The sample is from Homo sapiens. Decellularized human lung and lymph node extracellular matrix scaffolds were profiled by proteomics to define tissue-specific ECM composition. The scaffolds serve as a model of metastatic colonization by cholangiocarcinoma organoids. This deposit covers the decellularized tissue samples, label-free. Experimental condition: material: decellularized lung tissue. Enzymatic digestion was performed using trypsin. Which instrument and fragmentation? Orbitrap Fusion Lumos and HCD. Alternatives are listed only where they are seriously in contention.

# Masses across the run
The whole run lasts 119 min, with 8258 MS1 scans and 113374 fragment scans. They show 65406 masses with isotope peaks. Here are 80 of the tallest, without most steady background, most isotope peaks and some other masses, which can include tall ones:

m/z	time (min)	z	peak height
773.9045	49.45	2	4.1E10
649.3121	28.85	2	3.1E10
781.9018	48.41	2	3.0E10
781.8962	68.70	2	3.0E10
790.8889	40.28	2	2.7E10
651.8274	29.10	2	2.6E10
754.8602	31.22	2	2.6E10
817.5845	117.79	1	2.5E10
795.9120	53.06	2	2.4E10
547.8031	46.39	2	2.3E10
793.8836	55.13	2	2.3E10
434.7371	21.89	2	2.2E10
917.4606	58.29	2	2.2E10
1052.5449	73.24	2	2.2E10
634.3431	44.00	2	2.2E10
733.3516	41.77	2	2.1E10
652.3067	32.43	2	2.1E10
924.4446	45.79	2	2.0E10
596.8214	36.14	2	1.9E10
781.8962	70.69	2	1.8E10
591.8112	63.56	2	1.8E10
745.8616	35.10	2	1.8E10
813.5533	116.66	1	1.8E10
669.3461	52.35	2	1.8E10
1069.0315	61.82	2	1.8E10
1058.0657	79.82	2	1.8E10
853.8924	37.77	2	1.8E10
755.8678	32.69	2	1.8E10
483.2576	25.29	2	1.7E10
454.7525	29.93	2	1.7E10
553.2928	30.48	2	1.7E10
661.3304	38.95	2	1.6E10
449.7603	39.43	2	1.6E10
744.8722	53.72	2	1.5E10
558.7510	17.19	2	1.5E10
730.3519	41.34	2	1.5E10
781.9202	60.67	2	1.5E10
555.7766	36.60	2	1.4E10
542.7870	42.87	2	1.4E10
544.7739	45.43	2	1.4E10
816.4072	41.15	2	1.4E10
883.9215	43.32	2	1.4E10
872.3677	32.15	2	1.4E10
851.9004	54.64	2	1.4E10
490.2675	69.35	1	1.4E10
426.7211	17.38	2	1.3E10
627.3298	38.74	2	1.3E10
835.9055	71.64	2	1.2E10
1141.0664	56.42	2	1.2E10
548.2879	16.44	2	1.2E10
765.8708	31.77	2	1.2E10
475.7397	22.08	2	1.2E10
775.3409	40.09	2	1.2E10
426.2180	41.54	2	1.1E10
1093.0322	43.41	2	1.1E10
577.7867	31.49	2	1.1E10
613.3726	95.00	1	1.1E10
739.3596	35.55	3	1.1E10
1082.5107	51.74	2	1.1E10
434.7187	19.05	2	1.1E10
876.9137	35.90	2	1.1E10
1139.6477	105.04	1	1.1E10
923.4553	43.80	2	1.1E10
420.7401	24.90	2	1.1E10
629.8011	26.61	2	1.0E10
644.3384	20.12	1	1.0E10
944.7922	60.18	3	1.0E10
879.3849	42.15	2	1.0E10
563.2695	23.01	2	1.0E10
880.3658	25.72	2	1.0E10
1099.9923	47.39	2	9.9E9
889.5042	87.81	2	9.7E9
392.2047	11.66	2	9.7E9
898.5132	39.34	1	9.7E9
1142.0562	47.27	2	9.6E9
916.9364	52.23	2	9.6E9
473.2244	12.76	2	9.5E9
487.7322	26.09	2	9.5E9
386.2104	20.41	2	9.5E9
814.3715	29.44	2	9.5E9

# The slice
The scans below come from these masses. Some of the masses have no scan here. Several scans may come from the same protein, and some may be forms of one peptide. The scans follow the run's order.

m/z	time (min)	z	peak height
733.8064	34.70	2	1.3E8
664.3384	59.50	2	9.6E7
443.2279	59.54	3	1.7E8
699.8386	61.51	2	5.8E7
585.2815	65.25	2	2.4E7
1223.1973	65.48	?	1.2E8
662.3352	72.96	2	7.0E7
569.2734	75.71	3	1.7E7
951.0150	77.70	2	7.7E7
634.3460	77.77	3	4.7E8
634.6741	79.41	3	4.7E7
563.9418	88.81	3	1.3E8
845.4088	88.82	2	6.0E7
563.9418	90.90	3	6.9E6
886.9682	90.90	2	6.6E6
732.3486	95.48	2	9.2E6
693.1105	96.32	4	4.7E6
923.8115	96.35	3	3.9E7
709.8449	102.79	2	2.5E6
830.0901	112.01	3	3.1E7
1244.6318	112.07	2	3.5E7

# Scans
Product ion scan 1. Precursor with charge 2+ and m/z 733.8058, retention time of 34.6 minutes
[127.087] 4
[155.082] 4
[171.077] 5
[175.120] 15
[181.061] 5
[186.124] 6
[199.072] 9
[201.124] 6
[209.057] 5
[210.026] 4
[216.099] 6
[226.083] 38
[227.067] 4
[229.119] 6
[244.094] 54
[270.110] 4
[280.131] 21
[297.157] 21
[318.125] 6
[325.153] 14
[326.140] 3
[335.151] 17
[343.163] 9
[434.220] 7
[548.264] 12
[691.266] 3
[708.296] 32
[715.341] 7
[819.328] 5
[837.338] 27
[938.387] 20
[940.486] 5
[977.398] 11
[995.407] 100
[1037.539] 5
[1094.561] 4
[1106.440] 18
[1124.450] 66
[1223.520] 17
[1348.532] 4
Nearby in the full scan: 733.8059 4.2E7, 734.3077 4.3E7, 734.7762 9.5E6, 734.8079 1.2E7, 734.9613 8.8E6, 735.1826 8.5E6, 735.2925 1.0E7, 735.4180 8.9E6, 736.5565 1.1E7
Assignments: 175.12 = y1, 201.12 = int. VE-CO, 216.10 = a2, 226.08 = b2-H2O, 227.07 = b2-NH3, 229.12 = int. VE, 244.09 = b2, 318.13 = y2-NH3, 325.15 = b3-H2O, 326.14 = b3-NH3, 335.15 = y2, 343.16 = b3, 434.22 = y3, 548.26 = y4, 691.27 = y5-NH3, 708.30 = y5, 819.33 = y6-H2O, 837.34 = y6, 938.39 = y7, 977.40 = y8-H2O, 995.41 = y8, 1106.44 = y9-H2O, 1124.45 = y9, 1223.52 = y10
Possible identities: {"ENVEGTEC(+57.02)NVC(+57.02)R": "99%"}
Source protein: Laminin subunit alpha-3 (LAMA3, Q16787)

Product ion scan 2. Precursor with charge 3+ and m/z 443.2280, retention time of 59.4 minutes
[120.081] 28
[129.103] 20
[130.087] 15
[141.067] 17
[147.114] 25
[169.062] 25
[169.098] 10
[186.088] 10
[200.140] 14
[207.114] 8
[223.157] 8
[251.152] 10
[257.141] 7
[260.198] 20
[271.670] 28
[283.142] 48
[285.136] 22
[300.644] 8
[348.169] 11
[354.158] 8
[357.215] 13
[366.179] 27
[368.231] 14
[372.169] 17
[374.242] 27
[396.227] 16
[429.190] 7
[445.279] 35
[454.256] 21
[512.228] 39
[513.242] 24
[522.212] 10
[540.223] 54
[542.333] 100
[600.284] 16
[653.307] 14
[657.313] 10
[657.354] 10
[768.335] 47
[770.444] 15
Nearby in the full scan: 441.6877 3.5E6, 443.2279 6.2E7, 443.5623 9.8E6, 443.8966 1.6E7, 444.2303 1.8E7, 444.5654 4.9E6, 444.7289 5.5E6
Assignments: 120.08 = imm. F, 129.10 = y1-H2O, 130.09 = y1-NH3, 147.11 = y1, 169.06 = b2-H2O, 169.10 = int. PA, 186.09 = int. AN, 223.16 = int. HL-CO, 251.15 = int. HL, 257.14 = int. FH-CO, 260.20 = y2, 271.67 = y5^2, 283.14 = int. PAN, 285.14 = int. FH, 354.16 = int. SFH-H2O, 357.22 = y3-NH3, 366.18 = int. HLD, 372.17 = int. SFH, 374.24 = y3, 396.23 = int. PANL, 429.19 = int. GSFH, 445.28 = y4, 454.26 = y8^2, 540.22 = b5-H2O, 542.33 = y5, 653.31 = b6-H2O, 657.35 = y6, 768.34 = b7-H2O, 770.44 = y7
Possible identities: {"EGSFHLDPANLK": "99%"}
Source protein: Laminin subunit alpha-3 (LAMA3, Q16787)

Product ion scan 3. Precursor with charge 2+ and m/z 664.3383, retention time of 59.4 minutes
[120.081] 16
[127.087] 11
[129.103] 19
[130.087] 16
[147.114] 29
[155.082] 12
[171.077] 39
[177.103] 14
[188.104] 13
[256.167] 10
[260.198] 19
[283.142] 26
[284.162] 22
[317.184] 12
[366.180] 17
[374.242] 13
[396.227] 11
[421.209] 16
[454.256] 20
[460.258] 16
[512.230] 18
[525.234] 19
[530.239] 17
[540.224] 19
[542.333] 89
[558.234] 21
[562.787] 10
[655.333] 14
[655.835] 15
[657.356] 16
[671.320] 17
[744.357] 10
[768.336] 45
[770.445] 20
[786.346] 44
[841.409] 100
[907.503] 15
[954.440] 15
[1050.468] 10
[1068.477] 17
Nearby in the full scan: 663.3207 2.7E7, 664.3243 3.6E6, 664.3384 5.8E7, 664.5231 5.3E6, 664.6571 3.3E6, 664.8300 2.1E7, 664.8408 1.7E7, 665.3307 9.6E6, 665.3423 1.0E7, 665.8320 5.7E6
The same neutral mass as scan 2, at another charge and at about the same time. Recurring here: that scan's y1, y2, y3, y5, y6, y7 and y8^2.
Assignments: 120.08 = imm. F, 129.10 = y1-H2O, 130.09 = y1-NH3, 147.11 = y1, 260.20 = y2, 283.14 = int. PAN, 366.18 = int. HLD, 374.24 = y3, 396.23 = int. PANL, 454.26 = y8^2, 530.24 = a5, 540.22 = b5-H2O, 542.33 = y5, 558.23 = b5, 655.33 = precursor-H2O^2, 655.84 = precursor-H2O^2 iso1, 657.36 = y6, 671.32 = b6, 768.34 = b7-H2O, 770.45 = y7, 786.35 = b7, 907.50 = y8, 954.44 = b9, 1050.47 = b10-H2O, 1068.48 = b10
Possible identities: {"EGSFHLDPANLK": "99%"}
Source protein: Laminin subunit alpha-3 (LAMA3, Q16787)

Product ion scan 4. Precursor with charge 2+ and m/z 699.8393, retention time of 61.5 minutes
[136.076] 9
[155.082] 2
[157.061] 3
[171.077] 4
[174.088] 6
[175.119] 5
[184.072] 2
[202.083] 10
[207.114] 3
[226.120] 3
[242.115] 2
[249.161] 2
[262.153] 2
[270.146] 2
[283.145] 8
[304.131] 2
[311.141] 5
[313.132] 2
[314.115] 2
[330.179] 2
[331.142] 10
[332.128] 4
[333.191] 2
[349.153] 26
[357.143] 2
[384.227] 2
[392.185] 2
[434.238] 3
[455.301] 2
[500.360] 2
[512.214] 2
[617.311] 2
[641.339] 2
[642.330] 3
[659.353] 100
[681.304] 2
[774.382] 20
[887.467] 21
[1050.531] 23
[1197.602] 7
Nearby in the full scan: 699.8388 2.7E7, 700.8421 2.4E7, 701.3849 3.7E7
Assignments: 136.08 = imm. Y, 174.09 = a2, 175.12 = y1, 184.07 = b2-H2O, 202.08 = b2, 226.12 = int. PQ, 262.15 = y2, 283.15 = int. FY-CO, 311.14 = int. FY, 330.18 = y6^2, 331.14 = b3-H2O, 332.13 = b3-NH3, 333.19 = y3, 349.15 = b3, 392.19 = int. YLD, 434.24 = y4, 512.21 = b4, 641.34 = y6-H2O, 642.33 = y6-NH3, 659.35 = y6, 774.38 = y7, 887.47 = y8, 1050.53 = y9, 1197.60 = y10
Possible identities: {"NSFYLDPQTASR": "99%"}
Source protein: Laminin subunit alpha-3 (LAMA3, Q16787)

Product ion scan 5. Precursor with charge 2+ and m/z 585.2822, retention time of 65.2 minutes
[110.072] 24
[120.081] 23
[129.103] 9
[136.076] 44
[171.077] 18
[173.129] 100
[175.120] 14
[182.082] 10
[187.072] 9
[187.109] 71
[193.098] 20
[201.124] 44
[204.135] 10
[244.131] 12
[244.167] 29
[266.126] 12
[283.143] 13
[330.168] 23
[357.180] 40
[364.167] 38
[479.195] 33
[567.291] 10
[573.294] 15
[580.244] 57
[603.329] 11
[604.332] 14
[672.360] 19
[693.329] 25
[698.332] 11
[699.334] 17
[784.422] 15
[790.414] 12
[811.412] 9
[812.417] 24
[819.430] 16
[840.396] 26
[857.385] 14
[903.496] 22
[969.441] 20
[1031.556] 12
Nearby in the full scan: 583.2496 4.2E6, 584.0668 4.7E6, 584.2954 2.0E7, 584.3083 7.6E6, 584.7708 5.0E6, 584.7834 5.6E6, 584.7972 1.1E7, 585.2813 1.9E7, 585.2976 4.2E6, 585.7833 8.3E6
Assignments: 120.08 = imm. F, 129.10 = y1-H2O, 173.13 = a2, 187.11 = y2-NH3, 201.12 = b2, 204.14 = y2, 330.17 = b3, 364.17 = y3, 479.20 = y4, 580.24 = y5, 693.33 = y6, 840.40 = y7, 969.44 = y8
Possible identities: {"SLEFITN(+0.98)C(+57.02)GK": "99%"}
Source protein: Laminin subunit alpha-3 (LAMA3, Q16787)

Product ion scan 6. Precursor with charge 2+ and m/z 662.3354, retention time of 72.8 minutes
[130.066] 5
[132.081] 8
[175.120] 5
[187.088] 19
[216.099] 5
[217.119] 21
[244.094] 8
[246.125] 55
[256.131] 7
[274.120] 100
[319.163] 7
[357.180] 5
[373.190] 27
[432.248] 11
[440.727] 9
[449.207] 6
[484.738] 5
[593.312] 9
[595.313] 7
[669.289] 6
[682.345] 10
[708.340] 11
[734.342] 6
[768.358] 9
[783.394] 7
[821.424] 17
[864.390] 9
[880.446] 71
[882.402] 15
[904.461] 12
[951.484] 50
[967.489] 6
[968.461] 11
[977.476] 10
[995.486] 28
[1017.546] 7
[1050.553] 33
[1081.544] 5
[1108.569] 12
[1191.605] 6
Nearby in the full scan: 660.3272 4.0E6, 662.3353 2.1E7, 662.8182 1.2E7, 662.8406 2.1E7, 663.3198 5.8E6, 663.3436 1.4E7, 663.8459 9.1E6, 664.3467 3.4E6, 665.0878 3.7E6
Assignments: 246.13 = a2, 274.12 = b2, 319.16 = y3, 357.18 = int. APTS, 373.19 = b3, 432.25 = y4, 440.73 = y8^2, 449.21 = int. PTSY, 595.31 = y5, 682.35 = y6, 783.39 = y7, 880.45 = y8, 951.48 = y9, 1050.55 = y10
Possible identities: {"SWVAPTSYLGDK": "99%"}
Source protein: Laminin subunit alpha-3 (LAMA3, Q16787)

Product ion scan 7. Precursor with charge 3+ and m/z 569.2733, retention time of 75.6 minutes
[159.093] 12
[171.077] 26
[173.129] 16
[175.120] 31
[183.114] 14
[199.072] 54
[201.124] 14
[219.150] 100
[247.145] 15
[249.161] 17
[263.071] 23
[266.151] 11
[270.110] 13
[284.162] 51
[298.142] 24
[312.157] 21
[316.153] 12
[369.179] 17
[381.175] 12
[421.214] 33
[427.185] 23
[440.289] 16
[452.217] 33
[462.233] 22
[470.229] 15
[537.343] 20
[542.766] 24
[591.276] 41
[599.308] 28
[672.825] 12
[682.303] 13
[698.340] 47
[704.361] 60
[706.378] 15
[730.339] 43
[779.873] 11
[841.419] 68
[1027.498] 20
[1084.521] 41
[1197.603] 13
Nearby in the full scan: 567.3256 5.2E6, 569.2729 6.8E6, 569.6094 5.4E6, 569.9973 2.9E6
Assignments: 159.09 = imm. W, 175.12 = y1, 219.15 = a2, 247.15 = b2, 263.07 = int. DM(+15.99), 421.21 = y7^2, 462.23 = y4, 542.77 = y9^2, 591.28 = y5, 599.31 = y10^2, 672.83 = y11^2, 698.34 = y12-CH4SO^2, 704.36 = y6, 730.34 = y12^2, 779.87 = y13^2, 841.42 = y7, 1027.50 = y8, 1084.52 = y9, 1197.60 = y10
Possible identities: {"FVDM(+15.99)LGWHLETADR": "99%"}
Source protein: Laminin subunit alpha-3 (LAMA3, Q16787)

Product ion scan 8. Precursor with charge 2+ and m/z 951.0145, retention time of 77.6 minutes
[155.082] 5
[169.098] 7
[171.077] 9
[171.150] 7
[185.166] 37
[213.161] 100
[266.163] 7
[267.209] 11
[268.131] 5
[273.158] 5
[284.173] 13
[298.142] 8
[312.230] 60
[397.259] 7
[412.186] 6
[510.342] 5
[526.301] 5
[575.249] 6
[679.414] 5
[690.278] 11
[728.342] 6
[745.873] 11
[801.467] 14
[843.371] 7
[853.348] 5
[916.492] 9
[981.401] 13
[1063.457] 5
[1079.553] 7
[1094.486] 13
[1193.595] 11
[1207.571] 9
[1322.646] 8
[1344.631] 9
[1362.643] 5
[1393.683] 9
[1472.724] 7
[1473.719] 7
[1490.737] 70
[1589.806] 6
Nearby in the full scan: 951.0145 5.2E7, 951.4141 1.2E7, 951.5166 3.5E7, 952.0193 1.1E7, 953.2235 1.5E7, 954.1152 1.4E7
Assignments: 169.10 = int. PA, 185.17 = a2, 213.16 = b2, 266.16 = y2-H2O, 284.17 = y2, 298.14 = int. PAE, 312.23 = b3, 397.26 = y3, 412.19 = int. PAEN, 510.34 = y4, 575.25 = int. PAENY, 690.28 = int. PAENYD, 745.87 = y12^2, 801.47 = y6, 916.49 = y7, 1079.55 = y8, 1193.60 = y9, 1322.65 = y10, 1393.68 = y11, 1472.72 = y12-H2O, 1473.72 = y12-NH3, 1490.74 = y12, 1589.81 = y13
Possible identities: {"VLVVPAENYDYQILHK": "99%"}
Source protein: Laminin subunit alpha-3 (LAMA3, Q16787)

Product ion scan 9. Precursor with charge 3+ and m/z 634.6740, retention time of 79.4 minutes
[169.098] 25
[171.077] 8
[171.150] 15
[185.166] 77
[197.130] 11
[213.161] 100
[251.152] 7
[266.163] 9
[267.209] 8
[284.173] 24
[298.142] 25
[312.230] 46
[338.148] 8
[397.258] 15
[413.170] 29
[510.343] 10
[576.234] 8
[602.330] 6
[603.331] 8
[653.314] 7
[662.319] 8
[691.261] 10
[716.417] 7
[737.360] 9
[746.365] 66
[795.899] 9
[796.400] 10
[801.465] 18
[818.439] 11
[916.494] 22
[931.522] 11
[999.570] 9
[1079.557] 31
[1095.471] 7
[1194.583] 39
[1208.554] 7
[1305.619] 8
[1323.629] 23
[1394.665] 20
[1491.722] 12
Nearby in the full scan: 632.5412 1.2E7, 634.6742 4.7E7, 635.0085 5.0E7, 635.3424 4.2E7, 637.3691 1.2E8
Compared with scan 8, the neutral mass is about 0.99 Da heavier. The peaks in common include that scan's b2, b3, y2, y3, y4, y6, y7 and y8. Shifted by that mass, divided by the ion's charge: that scan's y9 to 1194.58, y10 to 1323.63, y11 to 1394.67, y12 to 1491.72, y12^2 to 746.37.
Assignments: 169.10 = int. PA, 185.17 = a2, 197.13 = int. VP, 213.16 = b2, 251.15 = int. LH, 266.16 = y2-H2O, 284.17 = y2, 298.14 = int. PAE, 312.23 = b3, 397.26 = y3, 413.17 = int. PAEN(+0.98), 510.34 = y4, 576.23 = int. PAEN(+0.98)Y, 653.31 = y10-H2O^2, 662.32 = y10^2, 691.26 = int. PAEN(+0.98)YD, 737.36 = y12-H2O^2, 746.37 = y12^2, 795.90 = y13^2, 796.40 = y13^2 iso1, 801.47 = y6, 916.49 = y7, 1079.56 = y8, 1194.58 = y9, 1305.62 = y10-H2O, 1323.63 = y10, 1394.67 = y11, 1491.72 = y12
Possible identities: {"VLVVPAEN(+0.98)YDYQILHK": "99%"}
Source protein: Laminin subunit alpha-3 (LAMA3, Q16787)

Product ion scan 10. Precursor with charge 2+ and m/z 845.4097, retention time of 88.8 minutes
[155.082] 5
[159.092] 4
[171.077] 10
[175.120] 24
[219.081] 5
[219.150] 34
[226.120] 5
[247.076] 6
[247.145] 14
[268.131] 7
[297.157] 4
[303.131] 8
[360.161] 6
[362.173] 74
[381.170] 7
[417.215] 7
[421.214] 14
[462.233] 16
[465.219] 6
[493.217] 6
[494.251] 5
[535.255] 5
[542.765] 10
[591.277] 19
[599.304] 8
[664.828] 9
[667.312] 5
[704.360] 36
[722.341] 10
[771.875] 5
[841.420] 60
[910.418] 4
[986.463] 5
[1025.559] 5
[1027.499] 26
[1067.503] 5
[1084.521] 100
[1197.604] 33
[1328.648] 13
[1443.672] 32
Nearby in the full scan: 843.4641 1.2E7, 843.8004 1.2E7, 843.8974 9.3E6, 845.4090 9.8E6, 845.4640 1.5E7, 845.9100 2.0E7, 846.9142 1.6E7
Against scan 7, this peptide measures about 15.99 Da lighter. Recurring here: scan 7's y6, y7, y7^2, y8, y9, y9^2, y10 and y10^2. Moved by the same mass, divided by the ion's charge: that scan's y11^2 to 664.83, y12^2 to 722.34, y13^2 to 771.88.
Assignments: 159.09 = imm. W, 175.12 = y1, 219.08 = int. DM-CO, 219.15 = a2, 247.08 = int. DM, 247.15 = b2, 360.16 = int. DML, 362.17 = b3, 381.17 = int. GWH, 421.21 = y7^2, 462.23 = y4, 465.22 = a4, 493.22 = b4, 494.25 = int. LGWH, 542.77 = y9^2, 591.28 = y5, 599.30 = y10^2, 664.83 = y11^2, 704.36 = y6, 722.34 = y12^2, 771.88 = y13^2, 841.42 = y7, 986.46 = b8, 1027.50 = y8, 1067.50 = y9-NH3, 1084.52 = y9, 1197.60 = y10, 1328.65 = y11, 1443.67 = y12
Possible identities: {"FVDMLGWHLETADR": "99%"}
Source protein: Laminin subunit alpha-3 (LAMA3, Q16787)

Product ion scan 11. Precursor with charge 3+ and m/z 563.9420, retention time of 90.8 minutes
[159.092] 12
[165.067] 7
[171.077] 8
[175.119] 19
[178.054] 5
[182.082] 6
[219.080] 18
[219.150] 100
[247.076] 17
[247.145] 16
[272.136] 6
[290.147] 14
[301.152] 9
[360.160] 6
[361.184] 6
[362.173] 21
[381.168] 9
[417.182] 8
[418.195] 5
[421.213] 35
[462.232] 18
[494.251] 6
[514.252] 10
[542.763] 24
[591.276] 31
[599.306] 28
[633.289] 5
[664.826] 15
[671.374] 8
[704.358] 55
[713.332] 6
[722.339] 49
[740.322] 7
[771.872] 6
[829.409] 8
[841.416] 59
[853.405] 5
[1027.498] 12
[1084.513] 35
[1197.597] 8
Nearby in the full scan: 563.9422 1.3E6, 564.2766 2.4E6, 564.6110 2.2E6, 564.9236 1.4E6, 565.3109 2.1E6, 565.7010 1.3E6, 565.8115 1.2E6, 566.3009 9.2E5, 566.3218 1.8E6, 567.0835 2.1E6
Same neutral mass as scan 10, in a different charge state, but 2 min later. Recurring here: scan 10's y8, y9, y9^2, y10, y10^2, y11^2, y12^2 and y13^2.
Assignments: 159.09 = imm. W, 175.12 = y1, 219.08 = int. DM-CO, 219.15 = a2, 247.08 = int. DM, 247.15 = b2, 272.14 = y2-H2O, 290.15 = y2, 360.16 = int. DML, 361.18 = y3, 362.17 = b3, 381.17 = int. GWH, 417.18 = int. DMLG, 421.21 = y7^2, 462.23 = y4, 494.25 = int. LGWH, 514.25 = y8^2, 542.76 = y9^2, 591.28 = y5, 599.31 = y10^2, 664.83 = y11^2, 704.36 = y6, 713.33 = y12-H2O^2, 722.34 = y12^2, 771.87 = y13^2, 841.42 = y7, 1027.50 = y8, 1084.51 = y9, 1197.60 = y10
Possible identities: {"FVDMLGWHLETADR": "99%"}
Source protein: Laminin subunit alpha-3 (LAMA3, Q16787)

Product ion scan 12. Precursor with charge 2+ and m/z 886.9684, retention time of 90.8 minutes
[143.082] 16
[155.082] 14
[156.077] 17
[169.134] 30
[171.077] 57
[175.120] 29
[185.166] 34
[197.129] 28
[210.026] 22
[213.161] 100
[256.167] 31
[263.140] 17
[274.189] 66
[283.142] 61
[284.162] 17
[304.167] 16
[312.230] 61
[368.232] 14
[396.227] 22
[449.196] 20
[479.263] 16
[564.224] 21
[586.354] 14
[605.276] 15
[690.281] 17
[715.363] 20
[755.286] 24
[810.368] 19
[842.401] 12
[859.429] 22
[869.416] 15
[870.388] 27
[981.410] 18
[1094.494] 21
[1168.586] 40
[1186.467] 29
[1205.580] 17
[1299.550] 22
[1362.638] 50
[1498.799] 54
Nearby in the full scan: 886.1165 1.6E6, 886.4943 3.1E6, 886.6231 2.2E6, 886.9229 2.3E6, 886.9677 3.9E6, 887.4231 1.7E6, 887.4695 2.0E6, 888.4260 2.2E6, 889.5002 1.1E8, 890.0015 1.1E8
Relative to scan 8, the neutral mass is about 128.09 Da lighter. Shared peaks include that scan's b2 and b3. Moved by the same mass: scan 8's y2 to 156.08 (y1 here), y12 to 1362.64 (y11 here).
Assignments: 156.08 = y1, 185.17 = a2, 213.16 = b2, 312.23 = b3, 1362.64 = y11
Possible identities: {"VLVVPAENYDYQILH": "50%"}
Source protein: Laminin subunit alpha-3 (LAMA3, Q16787), if the peptide is right

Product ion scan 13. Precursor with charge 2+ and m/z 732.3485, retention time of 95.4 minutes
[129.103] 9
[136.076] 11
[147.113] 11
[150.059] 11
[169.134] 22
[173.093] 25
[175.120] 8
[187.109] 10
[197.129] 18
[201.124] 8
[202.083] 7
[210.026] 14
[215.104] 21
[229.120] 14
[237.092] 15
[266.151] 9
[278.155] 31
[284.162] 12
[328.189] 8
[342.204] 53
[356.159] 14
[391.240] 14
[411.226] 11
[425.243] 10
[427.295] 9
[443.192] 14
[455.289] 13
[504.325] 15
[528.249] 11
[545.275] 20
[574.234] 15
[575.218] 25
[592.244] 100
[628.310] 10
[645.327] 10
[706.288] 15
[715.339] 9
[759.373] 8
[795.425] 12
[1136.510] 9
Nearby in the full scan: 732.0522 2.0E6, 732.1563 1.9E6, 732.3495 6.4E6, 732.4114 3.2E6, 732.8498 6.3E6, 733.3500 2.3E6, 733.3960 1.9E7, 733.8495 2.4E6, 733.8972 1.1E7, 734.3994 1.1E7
Assignments: 150.06 = y1, 187.11 = a2, 215.10 = b2, 237.09 = y2, 266.15 = int. PVS-H2O, 284.16 = int. PVS, 328.19 = b3, 356.16 = int. NPGS, 425.24 = b4, 443.19 = int. PGSNS, 545.28 = int. PVSFN, 574.23 = y6-H2O, 575.22 = y6-NH3, 592.24 = y6, 706.29 = y7, 1136.51 = y11
Possible identities: {"VDIPVSFNPGSNSM": "99%"}
Source protein: Laminin subunit alpha-3 (LAMA3, Q16787)

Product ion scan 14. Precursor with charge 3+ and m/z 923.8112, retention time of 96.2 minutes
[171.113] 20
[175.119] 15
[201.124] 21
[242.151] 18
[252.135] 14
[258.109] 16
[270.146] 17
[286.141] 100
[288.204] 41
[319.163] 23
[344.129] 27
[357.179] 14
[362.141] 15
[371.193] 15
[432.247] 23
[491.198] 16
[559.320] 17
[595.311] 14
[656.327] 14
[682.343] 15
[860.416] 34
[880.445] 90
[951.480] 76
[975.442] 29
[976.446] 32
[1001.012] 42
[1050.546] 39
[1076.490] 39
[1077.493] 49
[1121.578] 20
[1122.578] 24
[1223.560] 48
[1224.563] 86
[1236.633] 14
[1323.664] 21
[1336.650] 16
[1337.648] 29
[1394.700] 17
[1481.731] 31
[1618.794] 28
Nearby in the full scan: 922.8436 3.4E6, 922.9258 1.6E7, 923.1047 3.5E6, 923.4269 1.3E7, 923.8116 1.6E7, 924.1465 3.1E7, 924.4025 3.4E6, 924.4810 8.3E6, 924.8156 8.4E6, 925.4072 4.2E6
Relative to scan 6, this peptide measures about 1445.76 Da heavier. Recurring here: scan 6's y3, y4, y5, y6, y8, y9 and y10.
Assignments: 171.11 = b2, 242.15 = int. LQ, 252.14 = int. PAT-H2O, 258.11 = int. QE, 270.15 = int. PAT, 286.14 = b3, 319.16 = y3, 357.18 = int. DLQ, 371.19 = int. LQE, 432.25 = y4, 595.31 = y5, 656.33 = b6, 682.34 = y6, 880.45 = y8, 951.48 = y9, 1001.01 = y19^2, 1050.55 = y10, 1236.63 = y11, 1323.66 = y12, 1394.70 = y13, 1481.73 = y14, 1618.79 = y15
Possible identities: {"VADLQELPATIHSASWVAPTSYLGDK": "99%"}
Source protein: Laminin subunit alpha-3 (LAMA3, Q16787)

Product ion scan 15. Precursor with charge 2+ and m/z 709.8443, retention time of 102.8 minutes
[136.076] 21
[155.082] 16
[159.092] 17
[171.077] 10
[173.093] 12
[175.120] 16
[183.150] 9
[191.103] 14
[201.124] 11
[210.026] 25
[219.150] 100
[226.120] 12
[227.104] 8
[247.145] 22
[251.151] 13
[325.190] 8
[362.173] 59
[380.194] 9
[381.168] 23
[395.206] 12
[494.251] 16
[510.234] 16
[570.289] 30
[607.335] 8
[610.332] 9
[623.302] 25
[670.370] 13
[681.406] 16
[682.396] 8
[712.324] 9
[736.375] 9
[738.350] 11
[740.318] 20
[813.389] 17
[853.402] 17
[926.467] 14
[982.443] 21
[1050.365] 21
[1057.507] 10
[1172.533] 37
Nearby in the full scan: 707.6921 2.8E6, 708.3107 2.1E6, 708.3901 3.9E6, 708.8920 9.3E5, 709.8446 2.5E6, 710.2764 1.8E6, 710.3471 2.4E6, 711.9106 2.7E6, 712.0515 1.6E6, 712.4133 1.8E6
Relative to scan 11, this peptide measures about 271.13 Da lighter. Recurring here: scan 11's b2 and b3. Shifted by that mass: that scan's y4 to 191.10 (y2 here), y7 to 570.29 (y5 here), y9 to 813.39 (y7 here), y10 to 926.47 (y8 here).
Assignments: 159.09 = imm. W, 173.09 = y2-H2O, 191.10 = y2, 219.15 = a2, 247.15 = b2, 251.15 = int. HL, 362.17 = b3, 380.19 = int. HLE, 381.17 = int. GWH, 494.25 = int. LGWH, 570.29 = y5, 738.35 = y6-H2O, 813.39 = y7, 926.47 = y8, 1057.51 = y9, 1172.53 = y10
Possible identities: {"FVDMLGWHLETA": "99%"}
Source protein: Laminin subunit alpha-3 (LAMA3, Q16787)

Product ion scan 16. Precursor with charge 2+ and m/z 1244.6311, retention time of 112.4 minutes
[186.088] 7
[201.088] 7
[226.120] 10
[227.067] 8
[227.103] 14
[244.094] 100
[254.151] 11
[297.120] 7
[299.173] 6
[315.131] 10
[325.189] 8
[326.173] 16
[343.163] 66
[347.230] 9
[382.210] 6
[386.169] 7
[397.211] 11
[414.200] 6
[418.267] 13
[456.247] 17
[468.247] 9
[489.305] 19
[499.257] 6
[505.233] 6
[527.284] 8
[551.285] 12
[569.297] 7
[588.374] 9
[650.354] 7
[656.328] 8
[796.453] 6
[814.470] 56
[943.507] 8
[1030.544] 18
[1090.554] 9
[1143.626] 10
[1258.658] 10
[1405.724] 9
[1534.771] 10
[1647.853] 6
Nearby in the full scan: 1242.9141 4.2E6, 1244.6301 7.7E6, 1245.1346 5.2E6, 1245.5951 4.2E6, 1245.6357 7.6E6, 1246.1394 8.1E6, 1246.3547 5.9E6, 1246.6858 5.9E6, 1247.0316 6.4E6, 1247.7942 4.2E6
Assignments: 186.09 = int. GQ, 201.09 = int. AE, 227.07 = b2-NH3, 227.10 = int. EP, 244.09 = b2, 297.12 = int. EGQ-H2O, 299.17 = int. GQI, 315.13 = int. EGQ, 326.17 = int. PEV, 343.16 = b3, 347.23 = y3, 386.17 = int. AEGQ, 397.21 = int. PEVA, 418.27 = y4, 456.25 = b4, 468.25 = int. PEVAA, 489.31 = y5, 505.23 = int. IEFD, 527.28 = b5, 569.30 = int. PEVAAT, 588.37 = y6, 656.33 = b6, 796.45 = y8-H2O, 814.47 = y8, 943.51 = y9, 1030.54 = y10, 1143.63 = y11, 1258.66 = y12, 1405.72 = y13, 1534.77 = y14, 1647.85 = y15
Possible identities: {"DQVIAEGQIEFDISEPEVAATVK": "99%"}
Source protein: Laminin subunit alpha-3 (LAMA3, Q16787)

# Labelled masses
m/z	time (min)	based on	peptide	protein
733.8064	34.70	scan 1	ENVEGTEC(+57.02)NVC(+57.02)R	LAMA3
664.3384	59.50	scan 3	EGSFHLDPANLK	LAMA3
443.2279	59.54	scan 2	EGSFHLDPANLK	LAMA3
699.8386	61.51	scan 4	NSFYLDPQTASR	LAMA3
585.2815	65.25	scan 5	SLEFITN(+0.98)C(+57.02)GK	LAMA3
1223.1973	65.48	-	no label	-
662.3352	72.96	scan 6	SWVAPTSYLGDK	LAMA3
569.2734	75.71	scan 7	FVDM(+15.99)LGWHLETADR	LAMA3
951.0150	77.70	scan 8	VLVVPAENYDYQILHK	LAMA3
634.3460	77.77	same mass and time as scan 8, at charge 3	VLVVPAENYDYQILHK	LAMA3
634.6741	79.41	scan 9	VLVVPAEN(+0.98)YDYQILHK	LAMA3
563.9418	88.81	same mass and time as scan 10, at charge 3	FVDMLGWHLETADR	LAMA3
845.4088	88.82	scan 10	FVDMLGWHLETADR	LAMA3
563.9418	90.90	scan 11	FVDMLGWHLETADR	LAMA3
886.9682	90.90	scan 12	VLVVPAENYDYQILH (uncertain)	LAMA3, if the peptide is right
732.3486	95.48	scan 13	VDIPVSFNPGSNSM	LAMA3
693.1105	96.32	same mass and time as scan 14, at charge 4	VADLQELPATIHSASWVAPTSYLGDK	LAMA3
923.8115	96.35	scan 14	VADLQELPATIHSASWVAPTSYLGDK	LAMA3
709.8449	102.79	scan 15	FVDMLGWHLETA	LAMA3
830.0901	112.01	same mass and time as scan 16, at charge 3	DQVIAEGQIEFDISEPEVAATVK	LAMA3
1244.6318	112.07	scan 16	DQVIAEGQIEFDISEPEVAATVK	LAMA3

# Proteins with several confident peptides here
- Scans 1, 2, 3, 4, 5, 6, 7, 8, 9, 10, 11, 13, 14, 15 and 16: 11 peptides of Laminin subunit alpha-3 (LAMA3, Q16787). These scans cover residues 1170-1192, 1204-1219, 1225-1246, 1428-1451 and 1475-1528 of its 3333 residues. Scan 12 may belong here too.